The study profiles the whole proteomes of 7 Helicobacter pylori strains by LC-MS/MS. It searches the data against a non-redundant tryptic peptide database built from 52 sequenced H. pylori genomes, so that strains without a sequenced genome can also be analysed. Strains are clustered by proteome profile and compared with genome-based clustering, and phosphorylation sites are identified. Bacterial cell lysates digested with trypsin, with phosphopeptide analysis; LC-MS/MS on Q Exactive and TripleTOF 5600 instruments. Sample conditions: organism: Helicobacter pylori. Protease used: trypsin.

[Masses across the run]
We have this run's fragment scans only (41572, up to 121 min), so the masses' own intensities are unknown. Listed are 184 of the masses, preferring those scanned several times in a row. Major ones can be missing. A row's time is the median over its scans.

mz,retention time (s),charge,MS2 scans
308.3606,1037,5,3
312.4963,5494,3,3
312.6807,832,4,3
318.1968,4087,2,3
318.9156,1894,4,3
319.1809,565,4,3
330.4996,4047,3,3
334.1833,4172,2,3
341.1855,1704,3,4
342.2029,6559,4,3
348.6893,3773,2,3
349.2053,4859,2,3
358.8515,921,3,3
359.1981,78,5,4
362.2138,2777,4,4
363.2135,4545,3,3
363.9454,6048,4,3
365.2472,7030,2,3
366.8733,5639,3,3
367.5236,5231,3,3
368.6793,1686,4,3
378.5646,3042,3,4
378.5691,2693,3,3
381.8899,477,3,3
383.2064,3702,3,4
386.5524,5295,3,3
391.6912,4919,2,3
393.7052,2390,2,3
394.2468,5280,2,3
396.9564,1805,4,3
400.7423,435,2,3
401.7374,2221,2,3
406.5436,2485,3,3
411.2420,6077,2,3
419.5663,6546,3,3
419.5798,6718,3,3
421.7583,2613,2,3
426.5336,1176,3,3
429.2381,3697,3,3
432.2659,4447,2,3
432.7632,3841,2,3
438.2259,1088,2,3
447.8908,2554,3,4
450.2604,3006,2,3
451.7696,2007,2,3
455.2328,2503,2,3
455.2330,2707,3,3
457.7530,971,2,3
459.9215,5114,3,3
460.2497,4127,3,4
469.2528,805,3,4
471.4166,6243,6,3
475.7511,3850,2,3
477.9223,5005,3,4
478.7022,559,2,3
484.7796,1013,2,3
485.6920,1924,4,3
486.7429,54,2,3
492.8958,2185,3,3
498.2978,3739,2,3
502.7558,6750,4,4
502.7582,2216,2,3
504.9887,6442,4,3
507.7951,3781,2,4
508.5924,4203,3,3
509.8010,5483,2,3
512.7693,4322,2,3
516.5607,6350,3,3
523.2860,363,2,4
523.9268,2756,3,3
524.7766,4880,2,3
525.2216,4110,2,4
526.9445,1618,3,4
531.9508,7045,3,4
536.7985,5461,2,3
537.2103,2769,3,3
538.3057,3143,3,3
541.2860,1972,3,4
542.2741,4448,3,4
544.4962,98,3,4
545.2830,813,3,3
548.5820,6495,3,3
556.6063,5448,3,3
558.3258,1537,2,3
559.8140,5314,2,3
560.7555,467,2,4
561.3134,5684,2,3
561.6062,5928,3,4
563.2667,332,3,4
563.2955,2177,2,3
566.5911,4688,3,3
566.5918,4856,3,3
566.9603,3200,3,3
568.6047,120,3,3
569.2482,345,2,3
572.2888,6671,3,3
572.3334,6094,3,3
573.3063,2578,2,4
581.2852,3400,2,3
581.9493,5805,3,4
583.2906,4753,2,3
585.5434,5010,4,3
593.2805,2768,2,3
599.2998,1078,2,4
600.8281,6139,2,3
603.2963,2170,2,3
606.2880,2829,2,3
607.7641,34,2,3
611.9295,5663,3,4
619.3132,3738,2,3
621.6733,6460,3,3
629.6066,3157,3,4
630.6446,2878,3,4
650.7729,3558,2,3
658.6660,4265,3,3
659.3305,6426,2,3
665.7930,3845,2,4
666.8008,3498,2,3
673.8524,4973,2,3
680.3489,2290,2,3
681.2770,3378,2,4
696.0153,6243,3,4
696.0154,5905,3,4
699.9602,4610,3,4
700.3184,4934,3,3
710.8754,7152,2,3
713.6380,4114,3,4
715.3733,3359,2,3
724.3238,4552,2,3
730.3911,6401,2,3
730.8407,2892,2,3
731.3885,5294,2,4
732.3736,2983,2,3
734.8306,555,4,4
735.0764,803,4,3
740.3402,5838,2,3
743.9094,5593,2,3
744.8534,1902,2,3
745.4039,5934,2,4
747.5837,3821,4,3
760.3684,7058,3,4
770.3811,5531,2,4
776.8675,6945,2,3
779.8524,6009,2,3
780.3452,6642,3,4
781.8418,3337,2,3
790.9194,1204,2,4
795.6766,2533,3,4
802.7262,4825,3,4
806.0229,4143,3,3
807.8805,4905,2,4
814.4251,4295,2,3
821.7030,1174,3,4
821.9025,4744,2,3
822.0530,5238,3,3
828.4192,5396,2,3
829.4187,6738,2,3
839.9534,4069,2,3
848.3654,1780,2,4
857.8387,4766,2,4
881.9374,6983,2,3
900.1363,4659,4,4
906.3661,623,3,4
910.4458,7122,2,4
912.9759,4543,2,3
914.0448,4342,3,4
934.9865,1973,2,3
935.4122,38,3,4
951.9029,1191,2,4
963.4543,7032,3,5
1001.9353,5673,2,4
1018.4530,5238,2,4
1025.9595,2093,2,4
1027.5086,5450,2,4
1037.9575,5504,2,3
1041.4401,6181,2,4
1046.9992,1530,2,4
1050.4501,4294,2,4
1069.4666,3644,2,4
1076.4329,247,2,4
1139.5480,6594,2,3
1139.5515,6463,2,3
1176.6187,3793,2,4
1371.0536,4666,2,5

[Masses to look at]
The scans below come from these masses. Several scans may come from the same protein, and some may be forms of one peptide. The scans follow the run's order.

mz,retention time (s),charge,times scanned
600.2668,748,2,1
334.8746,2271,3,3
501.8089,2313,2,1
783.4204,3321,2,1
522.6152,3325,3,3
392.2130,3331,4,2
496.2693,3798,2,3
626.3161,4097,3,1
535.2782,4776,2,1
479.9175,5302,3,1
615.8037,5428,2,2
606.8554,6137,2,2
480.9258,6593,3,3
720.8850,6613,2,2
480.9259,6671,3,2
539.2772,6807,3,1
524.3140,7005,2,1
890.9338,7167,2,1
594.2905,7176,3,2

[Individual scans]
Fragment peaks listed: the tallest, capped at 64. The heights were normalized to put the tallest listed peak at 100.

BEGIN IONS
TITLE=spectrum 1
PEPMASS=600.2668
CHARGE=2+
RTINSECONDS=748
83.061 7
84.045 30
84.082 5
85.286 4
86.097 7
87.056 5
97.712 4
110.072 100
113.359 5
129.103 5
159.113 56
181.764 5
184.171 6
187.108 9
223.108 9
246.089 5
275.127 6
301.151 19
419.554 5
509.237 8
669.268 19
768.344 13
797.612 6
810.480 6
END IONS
Ion assignments: 509.24 y5+ | 669.27 y6+ | 768.34 y7+ | 187.11 b2+ | 301.15 b3+ | 129.10 y1-H2O+ | 159.11 a2+ | 84.08 immonium K-NH3 | 87.06 immonium N
Match: SVNMVC(+57.02)GSSMK
ID confidence: 0.99
Protein: Acetyl-CoA C-acetyltransferase (HGK51_03365, A0ABD7CD11)

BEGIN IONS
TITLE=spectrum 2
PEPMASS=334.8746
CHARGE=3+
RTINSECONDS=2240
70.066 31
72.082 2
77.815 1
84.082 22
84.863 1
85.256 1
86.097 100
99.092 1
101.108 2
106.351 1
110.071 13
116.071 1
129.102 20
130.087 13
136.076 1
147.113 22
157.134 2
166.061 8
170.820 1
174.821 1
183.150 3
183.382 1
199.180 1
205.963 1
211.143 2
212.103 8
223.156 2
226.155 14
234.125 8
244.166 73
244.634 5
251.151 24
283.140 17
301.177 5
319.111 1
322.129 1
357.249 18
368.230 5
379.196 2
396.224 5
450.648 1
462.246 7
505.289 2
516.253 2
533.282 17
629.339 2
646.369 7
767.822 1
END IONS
Ion assignments: 147.11 y1+ | 244.17 y2+ | 357.25 y3+ | 251.15 b2+ | 462.25 b4+ | 533.28 b5+ | 646.37 b6+ | 129.10 y1-H2O+ | 130.09 y1-NH3+ | 226.16 y2-H2O+ | 516.25 b5-NH3+ | 629.34 b6-NH3+ | 223.16 a2+ | 505.29 a5+ | 183.15 internal-IP-CO | 211.14 internal-IP | 212.10 internal-PN | 283.14 internal-PNA | 396.22 internal-PNAL | 70.07 immonium P | 84.08 immonium K-NH3 | 86.10 immonium L/I | 101.11 immonium K | 110.07 immonium H
Match: IHPNALIPK
ID confidence: 0.99
Protein: Deoxyuridine 5'-triphosphate nucleotidohydrolase (dut, O25536)

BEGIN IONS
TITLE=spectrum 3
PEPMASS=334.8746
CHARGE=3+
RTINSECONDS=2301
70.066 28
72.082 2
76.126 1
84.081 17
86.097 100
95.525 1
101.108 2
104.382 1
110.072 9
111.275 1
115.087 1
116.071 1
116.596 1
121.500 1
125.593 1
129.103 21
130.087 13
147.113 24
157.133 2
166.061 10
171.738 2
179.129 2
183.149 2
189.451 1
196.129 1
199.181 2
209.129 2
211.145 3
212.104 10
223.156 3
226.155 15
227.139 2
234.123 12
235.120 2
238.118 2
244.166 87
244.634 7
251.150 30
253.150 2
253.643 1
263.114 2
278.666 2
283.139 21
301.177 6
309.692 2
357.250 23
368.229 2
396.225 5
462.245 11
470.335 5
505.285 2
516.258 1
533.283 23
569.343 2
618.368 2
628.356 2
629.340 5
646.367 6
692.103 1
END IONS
The same precursor as scan 2. The peaks in common include scan 2's b2+, b4+, b5+, b6+, y1+, y2+ and y3+.
Ion assignments: 147.11 y1+ | 244.17 y2+ | 357.25 y3+ | 179.13 y3++ | 470.34 y4+ | 251.15 b2+ | 462.25 b4+ | 533.28 b5+ | 646.37 b6+ | 129.10 y1-H2O+ | 130.09 y1-NH3+ | 226.16 y2-H2O+ | 227.14 y2-NH3+ | 516.26 b5-NH3+ | 628.36 b6-H2O+ | 629.34 b6-NH3+ | 223.16 a2+ | 505.29 a5+ | 618.37 a6+ | 183.15 internal-IP-CO | 211.15 internal-IP | 212.10 internal-PN | 235.12 internal-HP | 283.14 internal-PNA | 396.23 internal-PNAL | 70.07 immonium P | 84.08 immonium K-NH3 | 86.10 immonium L/I | 101.11 immonium K | 110.07 immonium H
Match: IHPNALIPK
ID confidence: 0.99
Protein: Deoxyuridine 5'-triphosphate nucleotidohydrolase (dut, O25536)

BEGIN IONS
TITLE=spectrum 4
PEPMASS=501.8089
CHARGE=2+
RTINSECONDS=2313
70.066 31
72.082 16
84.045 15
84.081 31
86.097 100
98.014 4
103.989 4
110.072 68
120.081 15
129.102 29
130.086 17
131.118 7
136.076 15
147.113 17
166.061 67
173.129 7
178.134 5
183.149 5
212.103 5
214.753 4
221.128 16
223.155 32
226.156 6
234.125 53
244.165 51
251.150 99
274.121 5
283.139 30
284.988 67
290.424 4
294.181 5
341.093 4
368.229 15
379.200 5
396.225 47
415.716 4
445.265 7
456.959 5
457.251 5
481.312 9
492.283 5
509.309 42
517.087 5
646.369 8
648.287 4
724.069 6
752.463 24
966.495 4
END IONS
Same neutral mass as scan 2, at another charge. Shared peaks include that scan's b2+, b6+, y1+ and y2+.
Ion assignments: 147.11 y1+ | 244.17 y2+ | 752.46 y7+ | 445.27 y8++ | 251.15 b2+ | 646.37 b6+ | 129.10 y1-H2O+ | 130.09 y1-NH3+ | 226.16 y2-H2O+ | 368.23 y7-NH3++ | 223.16 a2+ | 212.10 internal-PN | 283.14 internal-PNA | 396.23 internal-PNAL | 509.31 internal-PNALI | 70.07 immonium P | 84.08 immonium K-NH3 | 86.10 immonium L/I | 110.07 immonium H
Match: IHPNALIPK
ID confidence: 0.99
Protein: Deoxyuridine 5'-triphosphate nucleotidohydrolase (dut, O25536)

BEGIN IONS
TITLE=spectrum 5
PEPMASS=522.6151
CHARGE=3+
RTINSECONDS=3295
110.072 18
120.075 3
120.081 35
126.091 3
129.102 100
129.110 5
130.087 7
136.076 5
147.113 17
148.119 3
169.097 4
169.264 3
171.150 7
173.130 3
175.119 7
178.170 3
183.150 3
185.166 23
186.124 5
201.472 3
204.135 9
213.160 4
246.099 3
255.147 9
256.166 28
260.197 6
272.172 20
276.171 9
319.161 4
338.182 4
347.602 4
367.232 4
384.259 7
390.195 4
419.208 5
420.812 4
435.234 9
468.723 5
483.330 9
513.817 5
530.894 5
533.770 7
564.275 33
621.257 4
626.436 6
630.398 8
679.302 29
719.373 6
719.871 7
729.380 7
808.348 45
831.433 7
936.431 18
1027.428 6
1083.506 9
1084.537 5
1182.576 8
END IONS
Ion assignments: 175.12 y1+ | 272.17 y2+ | 435.23 y3+ | 564.28 y4+ | 679.30 y5+ | 808.35 y6+ | 936.43 y7+ | 468.72 y7++ | 1083.51 y8+ | 1182.58 y9+ | 719.37 y12++ | 186.12 b2+ | 384.26 b4+ | 483.33 b5+ | 630.40 b6+ | 255.15 y2-NH3+ | 169.10 b2-NH3+ | 367.23 b4-NH3+ | 256.17 internal-GVV | 276.17 internal-FK | 120.08 immonium F | 136.08 immonium Y | 719.87 y12++ isotope
Match: KGVVVFKEDEYPR
ID confidence: 0.99
Protein: Acetyl-CoA C-acetyltransferase (HGK51_03365, A0ABD7CD11)

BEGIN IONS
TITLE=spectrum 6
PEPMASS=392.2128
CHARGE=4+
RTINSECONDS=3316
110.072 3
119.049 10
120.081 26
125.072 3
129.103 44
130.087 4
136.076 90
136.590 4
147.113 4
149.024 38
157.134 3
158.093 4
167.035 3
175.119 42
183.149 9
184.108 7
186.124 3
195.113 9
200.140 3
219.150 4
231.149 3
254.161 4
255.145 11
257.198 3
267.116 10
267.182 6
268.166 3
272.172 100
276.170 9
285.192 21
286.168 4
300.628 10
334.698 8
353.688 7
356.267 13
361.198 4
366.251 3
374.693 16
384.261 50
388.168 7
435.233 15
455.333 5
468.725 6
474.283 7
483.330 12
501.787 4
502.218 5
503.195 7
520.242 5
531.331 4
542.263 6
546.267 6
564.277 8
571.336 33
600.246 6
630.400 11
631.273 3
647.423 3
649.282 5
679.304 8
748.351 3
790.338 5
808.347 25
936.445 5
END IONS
Same neutral mass as scan 5, in a different charge state and at about the same time. The peaks in common include scan 5's y1+, y2+, y3+, y4+, y5+, y6+, y7+ and y7++.
Ion assignments: 175.12 y1+ | 272.17 y2+ | 136.59 y2++ | 435.23 y3+ | 564.28 y4+ | 679.30 y5+ | 808.35 y6+ | 936.45 y7+ | 468.73 y7++ | 542.26 y8++ | 186.12 b2+ | 285.19 b3+ | 384.26 b4+ | 483.33 b5+ | 630.40 b6+ | 501.79 b9++ | 158.09 y1-NH3+ | 254.16 y2-H2O+ | 255.15 y2-NH3+ | 546.27 y4-H2O+ | 790.34 y6-H2O+ | 267.18 b3-H2O+ | 268.17 b3-NH3+ | 366.25 b4-H2O+ | 257.20 a3+ | 356.27 a4+ | 455.33 a5+ | 276.17 internal-FK | 502.22 internal-KEDE | 520.24 internal-FKED | 120.08 immonium F | 136.08 immonium Y
Match: KGVVVFKEDEYPR
ID confidence: 0.99
Protein: Acetyl-CoA C-acetyltransferase (HGK51_03365, A0ABD7CD11)

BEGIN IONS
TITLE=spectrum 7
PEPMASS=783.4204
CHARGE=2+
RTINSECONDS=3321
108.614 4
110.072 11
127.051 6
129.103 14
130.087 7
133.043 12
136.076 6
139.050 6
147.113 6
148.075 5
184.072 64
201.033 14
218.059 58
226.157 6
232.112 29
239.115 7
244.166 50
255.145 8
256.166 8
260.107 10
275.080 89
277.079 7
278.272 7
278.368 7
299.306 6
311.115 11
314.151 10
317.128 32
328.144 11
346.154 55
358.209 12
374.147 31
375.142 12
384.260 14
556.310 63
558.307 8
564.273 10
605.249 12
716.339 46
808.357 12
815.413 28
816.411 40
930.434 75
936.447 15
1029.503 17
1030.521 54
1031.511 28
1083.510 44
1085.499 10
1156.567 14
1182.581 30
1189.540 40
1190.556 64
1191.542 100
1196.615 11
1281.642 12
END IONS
The same neutral mass as scan 5, in a different charge state and at about the same time. The peaks in common include scan 5's b4+, y4+, y6+, y7+, y8+ and y9+.
Ion assignments: 564.27 y4+ | 808.36 y6+ | 936.45 y7+ | 1083.51 y8+ | 1182.58 y9+ | 1281.64 y10+ | 384.26 b4+ | 255.15 y2-NH3+ | 136.08 immonium Y
Match: KGVVVFKEDEYPR
ID confidence: 0.90
Protein: Acetyl-CoA C-acetyltransferase (HGK51_03365, A0ABD7CD11)
Further peaks fit a co-eluting peptide: GC(+57.02)GVC(+57.02)VDVC(+57.02)PTNPK, 2+, precursor 781.84. Ions: 147.11 y1+ | 218.06 b2+ | 244.17 y2+ | 275.08 b3+ | 358.21 y3+ | 374.15 b4+ | 556.31 y5+ | 716.34 y6+ | 815.41 y7+ | 930.43 y8+ | 1029.50 y9+ | 1189.54 y10+

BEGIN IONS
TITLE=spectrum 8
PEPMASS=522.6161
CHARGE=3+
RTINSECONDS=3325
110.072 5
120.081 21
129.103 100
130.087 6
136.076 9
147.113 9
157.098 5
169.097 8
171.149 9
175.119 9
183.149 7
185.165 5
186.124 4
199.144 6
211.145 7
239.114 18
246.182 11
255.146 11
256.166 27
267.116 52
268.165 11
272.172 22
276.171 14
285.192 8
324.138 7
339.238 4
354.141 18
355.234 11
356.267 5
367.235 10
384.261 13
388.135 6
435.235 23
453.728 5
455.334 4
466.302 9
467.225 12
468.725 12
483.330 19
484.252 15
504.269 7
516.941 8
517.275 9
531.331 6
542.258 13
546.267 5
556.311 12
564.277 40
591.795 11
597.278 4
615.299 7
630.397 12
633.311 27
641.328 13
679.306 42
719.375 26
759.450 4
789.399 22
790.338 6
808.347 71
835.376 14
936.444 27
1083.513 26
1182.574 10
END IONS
The same neutral mass as scan 7, in a different charge state and at about the same time. Shared peaks include scan 7's b4+, y4+, y6+, y7+, y8+ and y9+.
Ion assignments: 175.12 y1+ | 272.17 y2+ | 435.24 y3+ | 564.28 y4+ | 679.31 y5+ | 808.35 y6+ | 936.44 y7+ | 468.73 y7++ | 1083.51 y8+ | 542.26 y8++ | 1182.57 y9+ | 591.80 y9++ | 641.33 y10++ | 719.38 y12++ | 186.12 b2+ | 285.19 b3+ | 384.26 b4+ | 483.33 b5+ | 630.40 b6+ | 255.15 y2-NH3+ | 546.27 y4-H2O+ | 790.34 y6-H2O+ | 169.10 b2-NH3+ | 268.17 b3-NH3+ | 367.24 b4-NH3+ | 466.30 b5-NH3+ | 356.27 a4+ | 455.33 a5+ | 516.94 precursor-NH3+++ | 129.10 internal-GV-CO | 157.10 internal-GV | 171.15 internal-VV-CO | 199.14 internal-VV | 256.17 internal-GVV | 276.17 internal-FK | 355.23 internal-GVVV | 120.08 immonium F | 136.08 immonium Y | 517.28 precursor-NH3+++ isotope
Match: KGVVVFKEDEYPR
ID confidence: 0.99
Protein: Acetyl-CoA C-acetyltransferase (HGK51_03365, A0ABD7CD11)

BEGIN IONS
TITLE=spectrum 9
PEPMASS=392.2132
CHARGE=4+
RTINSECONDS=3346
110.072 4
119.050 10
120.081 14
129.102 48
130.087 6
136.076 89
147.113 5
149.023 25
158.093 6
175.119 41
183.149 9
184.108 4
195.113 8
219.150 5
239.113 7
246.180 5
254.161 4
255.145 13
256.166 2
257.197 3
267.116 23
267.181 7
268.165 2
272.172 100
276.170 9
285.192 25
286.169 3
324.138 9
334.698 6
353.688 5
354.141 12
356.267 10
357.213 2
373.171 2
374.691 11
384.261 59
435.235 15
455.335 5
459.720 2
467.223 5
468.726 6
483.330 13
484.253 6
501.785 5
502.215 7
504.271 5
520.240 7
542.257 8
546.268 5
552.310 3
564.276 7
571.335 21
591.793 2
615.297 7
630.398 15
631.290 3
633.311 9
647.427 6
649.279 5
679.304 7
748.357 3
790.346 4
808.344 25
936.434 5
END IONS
Same neutral mass as scan 5, at another charge. Shared peaks include that scan's y1+, y2+, y3+, y4+, y5+, y6+, y7+ and y7++.
Ion assignments: 175.12 y1+ | 272.17 y2+ | 435.24 y3+ | 564.28 y4+ | 679.30 y5+ | 808.34 y6+ | 936.43 y7+ | 468.73 y7++ | 542.26 y8++ | 591.79 y9++ | 285.19 b3+ | 384.26 b4+ | 483.33 b5+ | 630.40 b6+ | 501.79 b9++ | 158.09 y1-NH3+ | 254.16 y2-H2O+ | 255.15 y2-NH3+ | 546.27 y4-H2O+ | 459.72 y7-H2O++ | 267.18 b3-H2O+ | 268.17 b3-NH3+ | 257.20 a3+ | 356.27 a4+ | 455.34 a5+ | 256.17 internal-GVV | 276.17 internal-FK | 373.17 internal-KED | 502.22 internal-KEDE | 520.24 internal-FKED | 120.08 immonium F | 136.08 immonium Y
Match: KGVVVFKEDEYPR
ID confidence: 0.99
Protein: Acetyl-CoA C-acetyltransferase (HGK51_03365, A0ABD7CD11)

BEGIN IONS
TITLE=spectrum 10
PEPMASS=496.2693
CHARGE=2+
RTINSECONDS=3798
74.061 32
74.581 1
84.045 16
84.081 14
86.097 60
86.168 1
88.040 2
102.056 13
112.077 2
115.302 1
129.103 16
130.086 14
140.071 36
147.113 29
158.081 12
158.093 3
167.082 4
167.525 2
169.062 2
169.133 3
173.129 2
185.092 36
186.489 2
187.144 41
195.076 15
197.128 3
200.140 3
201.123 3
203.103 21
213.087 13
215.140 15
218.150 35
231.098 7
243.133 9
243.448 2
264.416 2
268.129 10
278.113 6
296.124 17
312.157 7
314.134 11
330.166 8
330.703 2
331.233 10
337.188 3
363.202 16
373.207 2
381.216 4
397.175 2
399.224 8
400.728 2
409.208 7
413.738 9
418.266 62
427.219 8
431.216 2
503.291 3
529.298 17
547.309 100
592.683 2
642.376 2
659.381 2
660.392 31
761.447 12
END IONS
Ion assignments: 147.11 y1+ | 218.15 y2+ | 331.23 y3+ | 418.27 y4+ | 547.31 y5+ | 660.39 y6+ | 330.70 y6++ | 761.45 y7+ | 231.10 b2+ | 129.10 y1-H2O+ | 130.09 y1-NH3+ | 200.14 y2-H2O+ | 201.12 y2-NH3+ | 529.30 y5-H2O+ | 642.38 y6-H2O+ | 213.09 b2-H2O+ | 314.13 b3-H2O+ | 427.22 b4-H2O+ | 102.06 a1+ | 203.10 a2+ | 187.14 internal-TL-CO | 197.13 internal-TL-H2O | 215.14 internal-TL | 243.13 internal-LE | 312.16 internal-LES-H2O | 330.17 internal-LES | 431.22 internal-TLES | 74.06 immonium T | 84.05 immonium E-H2O | 84.08 immonium K-NH3 | 86.10 immonium L/I
Match: ETTLESLAK
ID confidence: 0.99
Protein: Acetyl-CoA C-acetyltransferase (HGK51_03365, A0ABD7CD11)

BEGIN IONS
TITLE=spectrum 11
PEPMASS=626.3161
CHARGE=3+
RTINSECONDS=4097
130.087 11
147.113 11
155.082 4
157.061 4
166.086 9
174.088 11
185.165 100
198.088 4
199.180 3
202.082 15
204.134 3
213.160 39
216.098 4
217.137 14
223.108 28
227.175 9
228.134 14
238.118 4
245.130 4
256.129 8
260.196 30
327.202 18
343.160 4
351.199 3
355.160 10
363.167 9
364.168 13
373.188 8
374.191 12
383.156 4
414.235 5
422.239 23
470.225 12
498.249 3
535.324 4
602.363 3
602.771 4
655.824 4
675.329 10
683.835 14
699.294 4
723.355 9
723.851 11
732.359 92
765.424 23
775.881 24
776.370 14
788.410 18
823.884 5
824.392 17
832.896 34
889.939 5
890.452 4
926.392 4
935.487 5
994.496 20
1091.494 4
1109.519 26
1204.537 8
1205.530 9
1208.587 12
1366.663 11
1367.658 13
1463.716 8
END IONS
Ion assignments: 147.11 y1+ | 260.20 y2+ | 602.36 y5+ | 765.42 y6+ | 994.50 y8+ | 1109.52 y9+ | 1208.59 y10+ | 1366.66 y12+ | 683.84 y12++ | 1463.72 y13+ | 732.36 y13++ | 775.88 y14++ | 832.90 y15++ | 213.16 b2+ | 327.20 b3+ | 414.24 b4+ | 130.09 y1-NH3+ | 675.33 y12-NH3++ | 723.36 y13-H2O++ | 723.85 y13-NH3++ | 823.88 y15-H2O++ | 824.39 y15-NH3++ | 185.17 a2+ | 155.08 internal-PG | 174.09 internal-NS-CO | 202.08 internal-NS | 228.13 internal-LN | 238.12 internal-PGT-H2O | 256.13 internal-PGT | 343.16 internal-SPGT | 470.23 internal-PGTVD | 1367.66 y12+ isotope
Match: VLNSPGTVDNDYRGEIK
ID confidence: 0.99
Protein: Deoxyuridine 5'-triphosphate nucleotidohydrolase (dut, O25536)

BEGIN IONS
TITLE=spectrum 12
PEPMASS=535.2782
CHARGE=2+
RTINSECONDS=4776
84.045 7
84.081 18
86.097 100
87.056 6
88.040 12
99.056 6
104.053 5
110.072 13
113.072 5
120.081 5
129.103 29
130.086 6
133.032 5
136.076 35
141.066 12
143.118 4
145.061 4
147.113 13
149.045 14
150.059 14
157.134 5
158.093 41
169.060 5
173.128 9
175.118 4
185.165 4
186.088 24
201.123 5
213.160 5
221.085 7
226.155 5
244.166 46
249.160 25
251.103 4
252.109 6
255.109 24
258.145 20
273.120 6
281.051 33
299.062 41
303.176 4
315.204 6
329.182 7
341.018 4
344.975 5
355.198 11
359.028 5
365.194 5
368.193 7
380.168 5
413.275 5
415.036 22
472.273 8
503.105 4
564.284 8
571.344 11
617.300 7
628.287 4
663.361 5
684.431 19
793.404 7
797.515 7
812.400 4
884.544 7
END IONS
Ion assignments: 150.06 y1+ | 628.29 y5+ | 812.40 y7+ | 145.06 b2+ | 258.15 b3+ | 329.18 b4+ | 365.19 internal-LNH | 380.17 internal-NHQ | 84.05 immonium Q-NH3 | 86.10 immonium L/I | 87.06 immonium N | 104.05 immonium M | 110.07 immonium H
Match: SGLALNHQVM
ID confidence: 0.60
Protein: Deoxyuridine 5'-triphosphate nucleotidohydrolase (dut, O25536), if the peptide is right

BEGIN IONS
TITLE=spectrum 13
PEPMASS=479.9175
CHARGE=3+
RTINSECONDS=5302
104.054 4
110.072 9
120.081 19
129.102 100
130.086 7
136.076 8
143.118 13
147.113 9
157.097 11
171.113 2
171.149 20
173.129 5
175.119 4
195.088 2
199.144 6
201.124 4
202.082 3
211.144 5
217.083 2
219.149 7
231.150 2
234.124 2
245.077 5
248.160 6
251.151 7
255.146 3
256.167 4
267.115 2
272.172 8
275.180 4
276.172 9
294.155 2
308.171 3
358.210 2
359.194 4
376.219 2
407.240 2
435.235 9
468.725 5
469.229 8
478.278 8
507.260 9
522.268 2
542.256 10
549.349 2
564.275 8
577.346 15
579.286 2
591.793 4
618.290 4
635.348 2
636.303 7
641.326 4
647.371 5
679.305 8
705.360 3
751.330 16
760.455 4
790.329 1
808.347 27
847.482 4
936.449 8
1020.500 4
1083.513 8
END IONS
Compared with scan 6, the neutral mass is about 128.09 Da lighter. Recurring here: scan 6's y2+, y3+, y4+, y5+, y6+, y7+, y7++ and y8++. Shifted by that mass: that scan's b3+ to 157.10 (b2+ here), b4+ to 256.17 (b3+ here).
Ion assignments: 175.12 y1+ | 272.17 y2+ | 435.24 y3+ | 564.28 y4+ | 679.31 y5+ | 808.35 y6+ | 936.45 y7+ | 468.73 y7++ | 1083.51 y8+ | 542.26 y8++ | 591.79 y9++ | 641.33 y10++ | 157.10 b2+ | 256.17 b3+ | 255.15 y2-NH3+ | 129.10 a2+ | 171.15 internal-VV-CO | 199.14 internal-VV | 217.08 internal-ED-CO | 245.08 internal-ED | 276.17 internal-FK | 120.08 immonium F | 136.08 immonium Y
Match: GVVVFKEDEYPR
ID confidence: 0.99
Protein: Acetyl-CoA C-acetyltransferase (HGK51_03365, A0ABD7CD11)

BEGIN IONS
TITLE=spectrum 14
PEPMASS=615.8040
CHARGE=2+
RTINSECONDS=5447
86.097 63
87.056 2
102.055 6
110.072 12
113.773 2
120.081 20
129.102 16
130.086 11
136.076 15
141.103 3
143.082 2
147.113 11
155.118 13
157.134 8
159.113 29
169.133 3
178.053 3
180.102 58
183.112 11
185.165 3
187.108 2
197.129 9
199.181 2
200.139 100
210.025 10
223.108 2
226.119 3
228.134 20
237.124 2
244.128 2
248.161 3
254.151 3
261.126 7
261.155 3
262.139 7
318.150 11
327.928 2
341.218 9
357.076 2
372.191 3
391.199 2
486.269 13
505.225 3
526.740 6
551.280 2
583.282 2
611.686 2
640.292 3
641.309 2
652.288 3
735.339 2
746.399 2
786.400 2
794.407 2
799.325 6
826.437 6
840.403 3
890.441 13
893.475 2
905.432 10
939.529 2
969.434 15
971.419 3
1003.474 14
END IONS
Ion assignments: 147.11 y1+ | 261.16 y2+ | 640.29 y5+ | 840.40 y7+ | 1003.47 y8+ | 228.13 b2+ | 391.20 b3+ | 129.10 y1-H2O+ | 130.09 y1-NH3+ | 244.13 y2-NH3+ | 372.19 y3-H2O+ | 87.06 a1+ | 200.14 a2+ | 86.10 immonium L/I | 102.06 immonium E | 136.08 immonium Y
Match: NIYSLSYENK
ID confidence: 0.98
Protein: Restriction endonuclease (BB468_00005, A0AB36S4D5)
Further peaks fit a co-eluting peptide: IM(+15.99)GLM(+15.99)FNEDK, 2+, precursor 615.28. Ions: 261.13 b2+ | 262.14 y2+ | 318.15 b3+ | 505.23 y4+ | 799.33 y6+ | 969.43 y8+

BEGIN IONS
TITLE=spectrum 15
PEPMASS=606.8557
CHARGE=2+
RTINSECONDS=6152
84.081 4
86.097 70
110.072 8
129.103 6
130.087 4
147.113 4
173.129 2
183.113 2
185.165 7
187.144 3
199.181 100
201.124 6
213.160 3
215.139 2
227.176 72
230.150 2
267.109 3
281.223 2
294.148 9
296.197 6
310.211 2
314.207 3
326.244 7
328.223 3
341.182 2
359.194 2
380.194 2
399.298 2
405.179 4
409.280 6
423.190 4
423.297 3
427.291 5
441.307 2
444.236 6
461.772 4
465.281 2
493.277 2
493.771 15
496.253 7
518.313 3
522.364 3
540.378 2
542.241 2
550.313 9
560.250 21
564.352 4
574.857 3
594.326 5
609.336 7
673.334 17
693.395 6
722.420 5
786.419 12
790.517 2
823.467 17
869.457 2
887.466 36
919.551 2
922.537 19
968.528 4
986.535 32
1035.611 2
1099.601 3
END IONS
Ion assignments: 147.11 y1+ | 294.15 y2+ | 423.19 y3+ | 560.25 y4+ | 673.33 y5+ | 786.42 y6+ | 887.47 y7+ | 444.24 y7++ | 986.54 y8+ | 493.77 y8++ | 550.31 y9++ | 227.18 b2+ | 326.24 b3+ | 427.29 b4+ | 540.38 b5+ | 790.52 b7+ | 129.10 y1-H2O+ | 130.09 y1-NH3+ | 230.15 y2-CH4SO+ | 359.19 y3-CH4SO+ | 405.18 y3-H2O+ | 496.25 y4-CH4SO+ | 542.24 y4-H2O+ | 609.34 y5-CH4SO+ | 722.42 y6-CH4SO+ | 823.47 y7-CH4SO+ | 869.46 y7-H2O+ | 922.54 y8-CH4SO+ | 968.53 y8-H2O+ | 461.77 y8-CH4SO++ | 518.31 y9-CH4SO++ | 409.28 b4-H2O+ | 522.36 b5-H2O+ | 199.18 a2+ | 399.30 a4+ | 574.86 precursor-CH4SO++ | 173.13 internal-VT-CO | 183.11 internal-VT-H2O | 185.17 internal-LV-CO | 187.14 internal-TL-CO | 201.12 internal-VT | 213.16 internal-LV | 215.14 internal-TL | 267.11 internal-HE | 296.20 internal-LVT-H2O | 310.21 internal-TLL-H2O | 314.21 internal-LVT | 328.22 internal-TLL | 380.19 internal-LHE | 465.28 internal-TLLH | 493.28 internal-LLHE | 84.08 immonium K-NH3 | 86.10 immonium L/I | 110.07 immonium H
Match: ILVTLLHEM(+15.99)K
ID confidence: 0.99
Protein: Acetyl-CoA C-acetyltransferase (HGK51_03365, A0ABD7CD11)

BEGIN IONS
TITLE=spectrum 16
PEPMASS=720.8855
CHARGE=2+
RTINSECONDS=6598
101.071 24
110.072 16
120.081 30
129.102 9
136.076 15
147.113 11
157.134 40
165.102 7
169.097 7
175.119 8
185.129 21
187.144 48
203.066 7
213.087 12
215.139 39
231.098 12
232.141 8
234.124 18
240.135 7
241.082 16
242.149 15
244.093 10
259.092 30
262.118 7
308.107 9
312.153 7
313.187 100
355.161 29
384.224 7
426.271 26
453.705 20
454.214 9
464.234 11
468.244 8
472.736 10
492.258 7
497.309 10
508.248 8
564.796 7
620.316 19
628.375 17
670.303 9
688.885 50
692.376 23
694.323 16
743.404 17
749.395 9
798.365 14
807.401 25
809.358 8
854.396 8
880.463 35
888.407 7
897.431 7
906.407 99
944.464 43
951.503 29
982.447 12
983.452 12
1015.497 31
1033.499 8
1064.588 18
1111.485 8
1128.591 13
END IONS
Ion assignments: 175.12 y1+ | 232.14 y2+ | 492.26 y4+ | 692.38 y6+ | 807.40 y7+ | 944.46 y8+ | 472.74 y8++ | 1015.50 y9+ | 508.25 y9++ | 1128.59 y10+ | 564.80 y10++ | 185.13 b2+ | 313.19 b3+ | 426.27 b4+ | 497.31 b5+ | 749.40 b7+ | 628.38 y6-CH4SO+ | 743.40 y7-CH4SO+ | 880.46 y8-CH4SO+ | 951.50 y9-CH4SO+ | 1064.59 y10-CH4SO+ | 620.32 y11-NH3++ | 157.13 a2+ | 688.89 precursor-CH4SO++ | 101.07 immonium Q | 110.07 immonium H
Match: AIQLAHDSIM(+15.99)LGR
ID confidence: 0.99
Protein: Acetyl-CoA C-acetyltransferase (HGK51_03365, A0ABD7CD11)
Further peaks fit a co-eluting peptide: EEVPAADLSDQVPDTESETK, 3+, precursor 720.67. Ions: 147.11 y1+ | 259.09 b2+ | 464.23 y4+ | 694.32 y6+ | 809.36 y7+ | 906.41 y8+

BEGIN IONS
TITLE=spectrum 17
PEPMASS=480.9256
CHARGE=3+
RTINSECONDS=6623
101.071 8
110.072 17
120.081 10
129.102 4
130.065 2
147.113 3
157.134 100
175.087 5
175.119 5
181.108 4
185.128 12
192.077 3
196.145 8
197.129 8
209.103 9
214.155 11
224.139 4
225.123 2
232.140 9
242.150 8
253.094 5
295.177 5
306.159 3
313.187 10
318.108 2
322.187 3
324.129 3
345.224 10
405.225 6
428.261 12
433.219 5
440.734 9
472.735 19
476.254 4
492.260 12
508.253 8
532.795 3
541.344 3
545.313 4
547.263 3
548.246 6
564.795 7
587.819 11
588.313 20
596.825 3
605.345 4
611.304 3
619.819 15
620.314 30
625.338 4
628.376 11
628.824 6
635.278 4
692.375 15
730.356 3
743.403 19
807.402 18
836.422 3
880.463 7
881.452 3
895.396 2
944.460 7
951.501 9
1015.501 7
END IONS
Same neutral mass as scan 16, in a different charge state and at about the same time. Shared peaks include scan 16's y4+, y6+, y7+, y8+, y8++, y9+, y9++ and y10++.
Ion assignments: 175.12 y1+ | 232.14 y2+ | 345.22 y3+ | 492.26 y4+ | 605.35 y5+ | 692.38 y6+ | 807.40 y7+ | 944.46 y8+ | 472.74 y8++ | 1015.50 y9+ | 508.25 y9++ | 564.80 y10++ | 628.82 y11++ | 185.13 b2+ | 313.19 b3+ | 836.42 b8+ | 428.26 y4-CH4SO+ | 541.34 y5-CH4SO+ | 588.31 y5-NH3+ | 628.38 y6-CH4SO+ | 743.40 y7-CH4SO+ | 880.46 y8-CH4SO+ | 440.73 y8-CH4SO++ | 951.50 y9-CH4SO+ | 476.25 y9-CH4SO++ | 532.80 y10-CH4SO++ | 596.83 y11-CH4SO++ | 619.82 y11-H2O++ | 620.31 y11-NH3++ | 295.18 b3-H2O+ | 157.13 a2+ | 181.11 internal-AH-CO | 209.10 internal-AH | 214.16 internal-IQ-CO | 242.15 internal-IQ | 253.09 internal-HD | 322.19 internal-LAH | 324.13 internal-AHD | 101.07 immonium Q | 110.07 immonium H
Match: AIQLAHDSIM(+15.99)LGR
ID confidence: 0.99
Protein: Acetyl-CoA C-acetyltransferase (HGK51_03365, A0ABD7CD11)

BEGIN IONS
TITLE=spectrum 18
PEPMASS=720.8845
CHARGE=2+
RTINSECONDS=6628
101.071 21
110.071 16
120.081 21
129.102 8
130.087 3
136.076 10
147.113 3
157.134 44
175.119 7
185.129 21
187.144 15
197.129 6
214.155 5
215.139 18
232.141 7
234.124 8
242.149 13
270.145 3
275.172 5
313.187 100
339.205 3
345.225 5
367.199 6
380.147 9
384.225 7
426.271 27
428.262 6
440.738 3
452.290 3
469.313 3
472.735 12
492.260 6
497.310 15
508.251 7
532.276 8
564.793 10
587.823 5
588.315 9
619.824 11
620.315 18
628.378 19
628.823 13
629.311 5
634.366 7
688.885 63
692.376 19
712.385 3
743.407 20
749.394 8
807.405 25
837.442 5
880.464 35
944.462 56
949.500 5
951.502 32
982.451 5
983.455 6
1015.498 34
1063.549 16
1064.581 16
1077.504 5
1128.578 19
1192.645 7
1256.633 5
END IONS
The same neutral mass as scan 17, in a different charge state and at about the same time. Shared peaks include that scan's y6+, y7+, y8+, y8++, y9+, y9++, y10++ and y11++.
Ion assignments: 175.12 y1+ | 232.14 y2+ | 345.23 y3+ | 492.26 y4+ | 692.38 y6+ | 807.41 y7+ | 944.46 y8+ | 472.74 y8++ | 1015.50 y9+ | 508.25 y9++ | 1128.58 y10+ | 564.79 y10++ | 1256.63 y11+ | 628.82 y11++ | 185.13 b2+ | 313.19 b3+ | 426.27 b4+ | 497.31 b5+ | 634.37 b6+ | 749.39 b7+ | 428.26 y4-CH4SO+ | 588.32 y5-NH3+ | 628.38 y6-CH4SO+ | 743.41 y7-CH4SO+ | 880.46 y8-CH4SO+ | 440.74 y8-CH4SO++ | 951.50 y9-CH4SO+ | 1064.58 y10-CH4SO+ | 1192.65 y11-CH4SO+ | 619.82 y11-H2O++ | 620.32 y11-NH3++ | 157.13 a2+ | 469.31 a5+ | 688.89 precursor-CH4SO++ | 214.16 internal-IQ-CO | 242.15 internal-IQ | 101.07 immonium Q | 110.07 immonium H
Match: AIQLAHDSIM(+15.99)LGR
ID confidence: 0.99
Protein: Acetyl-CoA C-acetyltransferase (HGK51_03365, A0ABD7CD11)

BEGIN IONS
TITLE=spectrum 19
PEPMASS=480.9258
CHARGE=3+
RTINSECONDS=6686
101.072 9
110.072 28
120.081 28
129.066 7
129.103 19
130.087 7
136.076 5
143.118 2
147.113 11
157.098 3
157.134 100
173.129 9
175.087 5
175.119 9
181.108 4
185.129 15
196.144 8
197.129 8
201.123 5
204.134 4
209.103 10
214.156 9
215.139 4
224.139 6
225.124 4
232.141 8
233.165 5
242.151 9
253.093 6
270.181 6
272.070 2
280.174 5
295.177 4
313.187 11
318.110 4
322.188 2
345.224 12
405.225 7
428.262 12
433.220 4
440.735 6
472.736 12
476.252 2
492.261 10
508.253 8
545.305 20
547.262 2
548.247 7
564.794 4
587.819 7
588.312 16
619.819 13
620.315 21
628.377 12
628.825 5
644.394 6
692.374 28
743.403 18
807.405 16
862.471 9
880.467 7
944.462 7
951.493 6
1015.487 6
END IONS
The same precursor as scan 17. Recurring here: scan 17's y6+, y7+, y8+, y8++, y9+, y9++, y10++ and y11++.
Ion assignments: 175.12 y1+ | 232.14 y2+ | 345.22 y3+ | 492.26 y4+ | 692.37 y6+ | 807.41 y7+ | 944.46 y8+ | 472.74 y8++ | 1015.49 y9+ | 508.25 y9++ | 564.79 y10++ | 628.83 y11++ | 185.13 b2+ | 313.19 b3+ | 428.26 y4-CH4SO+ | 588.31 y5-NH3+ | 628.38 y6-CH4SO+ | 743.40 y7-CH4SO+ | 880.47 y8-CH4SO+ | 440.74 y8-CH4SO++ | 476.25 y9-CH4SO++ | 619.82 y11-H2O++ | 620.32 y11-NH3++ | 295.18 b3-H2O+ | 157.13 a2+ | 173.13 internal-SI-CO | 181.11 internal-AH-CO | 201.12 internal-SI | 209.10 internal-AH | 214.16 internal-IQ-CO | 242.15 internal-IQ | 253.09 internal-HD | 322.19 internal-LAH | 101.07 immonium Q | 110.07 immonium H
Match: AIQLAHDSIM(+15.99)LGR
ID confidence: 0.99
Protein: Acetyl-CoA C-acetyltransferase (HGK51_03365, A0ABD7CD11)

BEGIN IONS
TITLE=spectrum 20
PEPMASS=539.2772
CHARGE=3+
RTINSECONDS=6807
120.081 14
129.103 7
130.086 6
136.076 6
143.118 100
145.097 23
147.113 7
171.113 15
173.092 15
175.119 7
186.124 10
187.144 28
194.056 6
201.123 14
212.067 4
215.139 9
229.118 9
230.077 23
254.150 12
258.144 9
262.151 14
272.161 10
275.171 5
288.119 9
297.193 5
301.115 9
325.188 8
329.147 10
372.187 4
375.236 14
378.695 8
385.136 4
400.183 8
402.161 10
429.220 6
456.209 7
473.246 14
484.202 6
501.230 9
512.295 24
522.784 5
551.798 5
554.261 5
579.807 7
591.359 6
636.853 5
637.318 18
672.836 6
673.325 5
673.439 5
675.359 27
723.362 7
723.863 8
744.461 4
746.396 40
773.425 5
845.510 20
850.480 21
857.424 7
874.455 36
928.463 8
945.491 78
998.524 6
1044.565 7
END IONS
Ion assignments: 175.12 y1+ | 262.15 y2+ | 375.24 y3+ | 512.30 y4+ | 675.36 y5+ | 746.40 y6+ | 874.46 y7+ | 945.49 y8+ | 473.25 y8++ | 1044.57 y9+ | 522.78 y9++ | 579.81 y10++ | 637.32 y11++ | 672.84 y12++ | 723.36 y13++ | 171.11 b2+ | 272.16 b3+ | 857.42 y7-NH3+ | 429.22 y7-NH3++ | 928.46 y8-NH3+ | 254.15 b3-H2O+ | 325.19 b4-H2O+ | 554.26 b6-H2O+ | 143.12 a2+ | 145.10 internal-TA-CO | 173.09 internal-TA | 187.14 internal-IT-CO | 201.12 internal-IS | 215.14 internal-IT | 230.08 internal-DN | 288.12 internal-TAD | 301.12 internal-ADN | 329.15 internal-DNV | 400.18 internal-ADNV | 402.16 internal-TADN | 136.08 immonium Y | 723.86 y13++ isotope
Match: GITADNVAQAYHISR
ID confidence: 0.99
Protein: Acetyl-CoA C-acetyltransferase (HGK51_03365, A0ABD7CD11)

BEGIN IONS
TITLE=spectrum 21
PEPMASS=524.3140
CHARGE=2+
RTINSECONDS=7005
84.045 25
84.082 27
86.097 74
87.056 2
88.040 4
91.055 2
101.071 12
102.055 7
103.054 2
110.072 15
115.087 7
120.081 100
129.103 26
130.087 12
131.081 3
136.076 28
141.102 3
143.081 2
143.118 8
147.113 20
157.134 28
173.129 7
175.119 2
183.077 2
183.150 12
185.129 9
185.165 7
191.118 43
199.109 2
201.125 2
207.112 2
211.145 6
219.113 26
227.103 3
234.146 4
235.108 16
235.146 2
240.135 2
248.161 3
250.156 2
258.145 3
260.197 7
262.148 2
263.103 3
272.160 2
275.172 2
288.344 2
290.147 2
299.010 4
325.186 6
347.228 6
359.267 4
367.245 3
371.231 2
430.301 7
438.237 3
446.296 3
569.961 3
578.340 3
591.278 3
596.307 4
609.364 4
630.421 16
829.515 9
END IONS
Ion assignments: 147.11 y1+ | 260.20 y2+ | 359.27 y3+ | 430.30 y4+ | 630.42 y6+ | 829.52 y8+ | 219.11 b2+ | 290.15 b3+ | 129.10 y1-H2O+ | 130.09 y1-NH3+ | 371.23 y7-NH3++ | 191.12 a2+ | 115.09 internal-AA-CO | 143.08 internal-AA | 157.13 internal-LA-CO | 173.13 internal-SL-CO | 185.13 internal-LA | 201.13 internal-SL | 272.16 internal-SLA | 84.05 immonium Q-NH3 | 84.08 immonium K-NH3 | 86.10 immonium L/I | 101.07 immonium Q | 120.08 immonium F
Match: FAAQSLAVLK
ID confidence: 0.50
Lower-ranked matches: FAAQSIAVLK, probability 0.50
I/L variants: identical fragment masses.
Protein: Acetyl-CoA C-acetyltransferase (HGK51_03365, A0ABD7CD11)

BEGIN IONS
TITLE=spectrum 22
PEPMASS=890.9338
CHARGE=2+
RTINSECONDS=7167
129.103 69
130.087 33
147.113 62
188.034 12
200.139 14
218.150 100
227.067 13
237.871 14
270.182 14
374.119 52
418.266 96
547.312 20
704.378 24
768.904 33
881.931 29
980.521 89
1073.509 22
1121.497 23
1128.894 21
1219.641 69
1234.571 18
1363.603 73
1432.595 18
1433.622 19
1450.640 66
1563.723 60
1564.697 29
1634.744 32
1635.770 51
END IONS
Against scan 10, this peptide measures about 789.33 Da heavier. Shared peaks include scan 10's y1+, y2+, y4+ and y5+.
Ion assignments: 147.11 y1+ | 218.15 y2+ | 418.27 y4+ | 547.31 y5+ | 704.38 y12++ | 768.90 y13++ | 374.12 b3+ | 1234.57 b10+ | 1363.60 b11+ | 1450.64 b12+ | 1563.72 b13+ | 1634.74 b14+ | 129.10 y1-H2O+ | 130.09 y1-NH3+ | 200.14 y2-H2O+ | 227.07 b2-H2O+ | 1433.62 b12-NH3+ | 881.93 precursor-H2O++
Match: EDEYPRETTLESLAK
ID confidence: 0.99
Protein: Acetyl-CoA C-acetyltransferase (HGK51_03365, A0ABD7CD11)

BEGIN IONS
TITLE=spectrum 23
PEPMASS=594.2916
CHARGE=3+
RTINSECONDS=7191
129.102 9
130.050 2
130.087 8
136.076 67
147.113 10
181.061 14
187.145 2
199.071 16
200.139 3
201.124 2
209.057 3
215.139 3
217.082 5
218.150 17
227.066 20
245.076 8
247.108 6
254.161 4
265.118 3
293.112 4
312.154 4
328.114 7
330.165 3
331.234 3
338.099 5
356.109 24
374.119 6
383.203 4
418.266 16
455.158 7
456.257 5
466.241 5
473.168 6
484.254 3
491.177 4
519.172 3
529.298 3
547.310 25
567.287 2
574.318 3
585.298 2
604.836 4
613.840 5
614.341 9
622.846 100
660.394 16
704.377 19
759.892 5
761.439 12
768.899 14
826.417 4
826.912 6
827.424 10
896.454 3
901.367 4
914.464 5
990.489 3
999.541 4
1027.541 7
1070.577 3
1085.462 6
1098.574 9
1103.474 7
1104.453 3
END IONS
The same neutral mass as scan 22, in a different charge state and at about the same time. The peaks in common include that scan's b3+, y1+, y2+, y4+, y5+, y12++ and y13++.
Ion assignments: 147.11 y1+ | 218.15 y2+ | 331.23 y3+ | 418.27 y4+ | 547.31 y5+ | 660.39 y6+ | 761.44 y7+ | 574.32 y10++ | 622.85 y11++ | 704.38 y12++ | 768.90 y13++ | 826.42 y14++ | 245.08 b2+ | 374.12 b3+ | 129.10 y1-H2O+ | 130.09 y1-NH3+ | 200.14 y2-H2O+ | 201.12 y2-NH3+ | 529.30 y5-H2O+ | 613.84 y11-H2O++ | 759.89 y13-H2O++ | 227.07 b2-H2O+ | 356.11 b3-H2O+ | 519.17 b4-H2O+ | 901.37 b7-H2O+ | 1103.47 b9-H2O+ | 1104.45 b9-NH3+ | 217.08 a2+ | 187.15 internal-TL-CO | 215.14 internal-TL | 254.16 internal-PR | 265.12 internal-EY-CO | 293.11 internal-EY | 312.15 internal-LES-H2O | 330.17 internal-LES | 383.20 internal-PRE | 484.25 internal-PRET | 585.30 internal-PRETT | 136.08 immonium Y | 826.91 y14++ isotope
Match: EDEYPRETTLESLAK
ID confidence: 0.99
Protein: Acetyl-CoA C-acetyltransferase (HGK51_03365, A0ABD7CD11)

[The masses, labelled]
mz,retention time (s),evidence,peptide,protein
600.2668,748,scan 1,SVNMVC(+57.02)GSSMK,Acetyl-CoA C-acetyltransferase (A0ABD7CD11)
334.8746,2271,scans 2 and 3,IHPNALIPK,dut
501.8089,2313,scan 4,IHPNALIPK,dut
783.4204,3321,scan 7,KGVVVFKEDEYPR,Acetyl-CoA C-acetyltransferase (A0ABD7CD11)
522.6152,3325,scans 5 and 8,KGVVVFKEDEYPR,Acetyl-CoA C-acetyltransferase (A0ABD7CD11)
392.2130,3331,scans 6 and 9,KGVVVFKEDEYPR,Acetyl-CoA C-acetyltransferase (A0ABD7CD11)
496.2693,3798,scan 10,ETTLESLAK,Acetyl-CoA C-acetyltransferase (A0ABD7CD11)
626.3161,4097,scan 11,VLNSPGTVDNDYRGEIK,dut
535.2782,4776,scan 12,SGLALNHQVM (uncertain),"dut, if the peptide is right"
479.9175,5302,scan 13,GVVVFKEDEYPR,Acetyl-CoA C-acetyltransferase (A0ABD7CD11)
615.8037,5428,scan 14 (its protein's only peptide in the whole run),NIYSLSYENK,Restriction endonuclease (A0AB36S4D5) (rests on one peptide)
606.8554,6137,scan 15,ILVTLLHEM(+15.99)K,Acetyl-CoA C-acetyltransferase (A0ABD7CD11)
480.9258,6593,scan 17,AIQLAHDSIM(+15.99)LGR,Acetyl-CoA C-acetyltransferase (A0ABD7CD11)
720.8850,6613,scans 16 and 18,AIQLAHDSIM(+15.99)LGR,Acetyl-CoA C-acetyltransferase (A0ABD7CD11)
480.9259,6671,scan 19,AIQLAHDSIM(+15.99)LGR,Acetyl-CoA C-acetyltransferase (A0ABD7CD11)
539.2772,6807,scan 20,GITADNVAQAYHISR,Acetyl-CoA C-acetyltransferase (A0ABD7CD11)
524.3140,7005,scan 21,FAAQSLAVLK (I or L uncertain),Acetyl-CoA C-acetyltransferase (A0ABD7CD11)
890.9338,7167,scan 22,EDEYPRETTLESLAK,Acetyl-CoA C-acetyltransferase (A0ABD7CD11)
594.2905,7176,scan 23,EDEYPRETTLESLAK,Acetyl-CoA C-acetyltransferase (A0ABD7CD11)

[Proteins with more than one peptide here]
- Scans 1, 5, 6, 7, 8, 9, 10, 13, 15, 16, 17, 18, 19, 20, 21, 22 and 23: 9 peptides of Acetyl-CoA C-acetyltransferase (HGK51_03365, A0ABD7CD11). These scans cover residues 83-106, 158-172, 208-229, 318-327 and 356-365 of its 391 residues.
- Scans 2, 3, 4 and 11: 2 peptides of Deoxyuridine 5'-triphosphate nucleotidohydrolase (dut, O25536). These scans cover residues 8-16 and 73-89 of its 145 residues. Scan 12 may belong here too.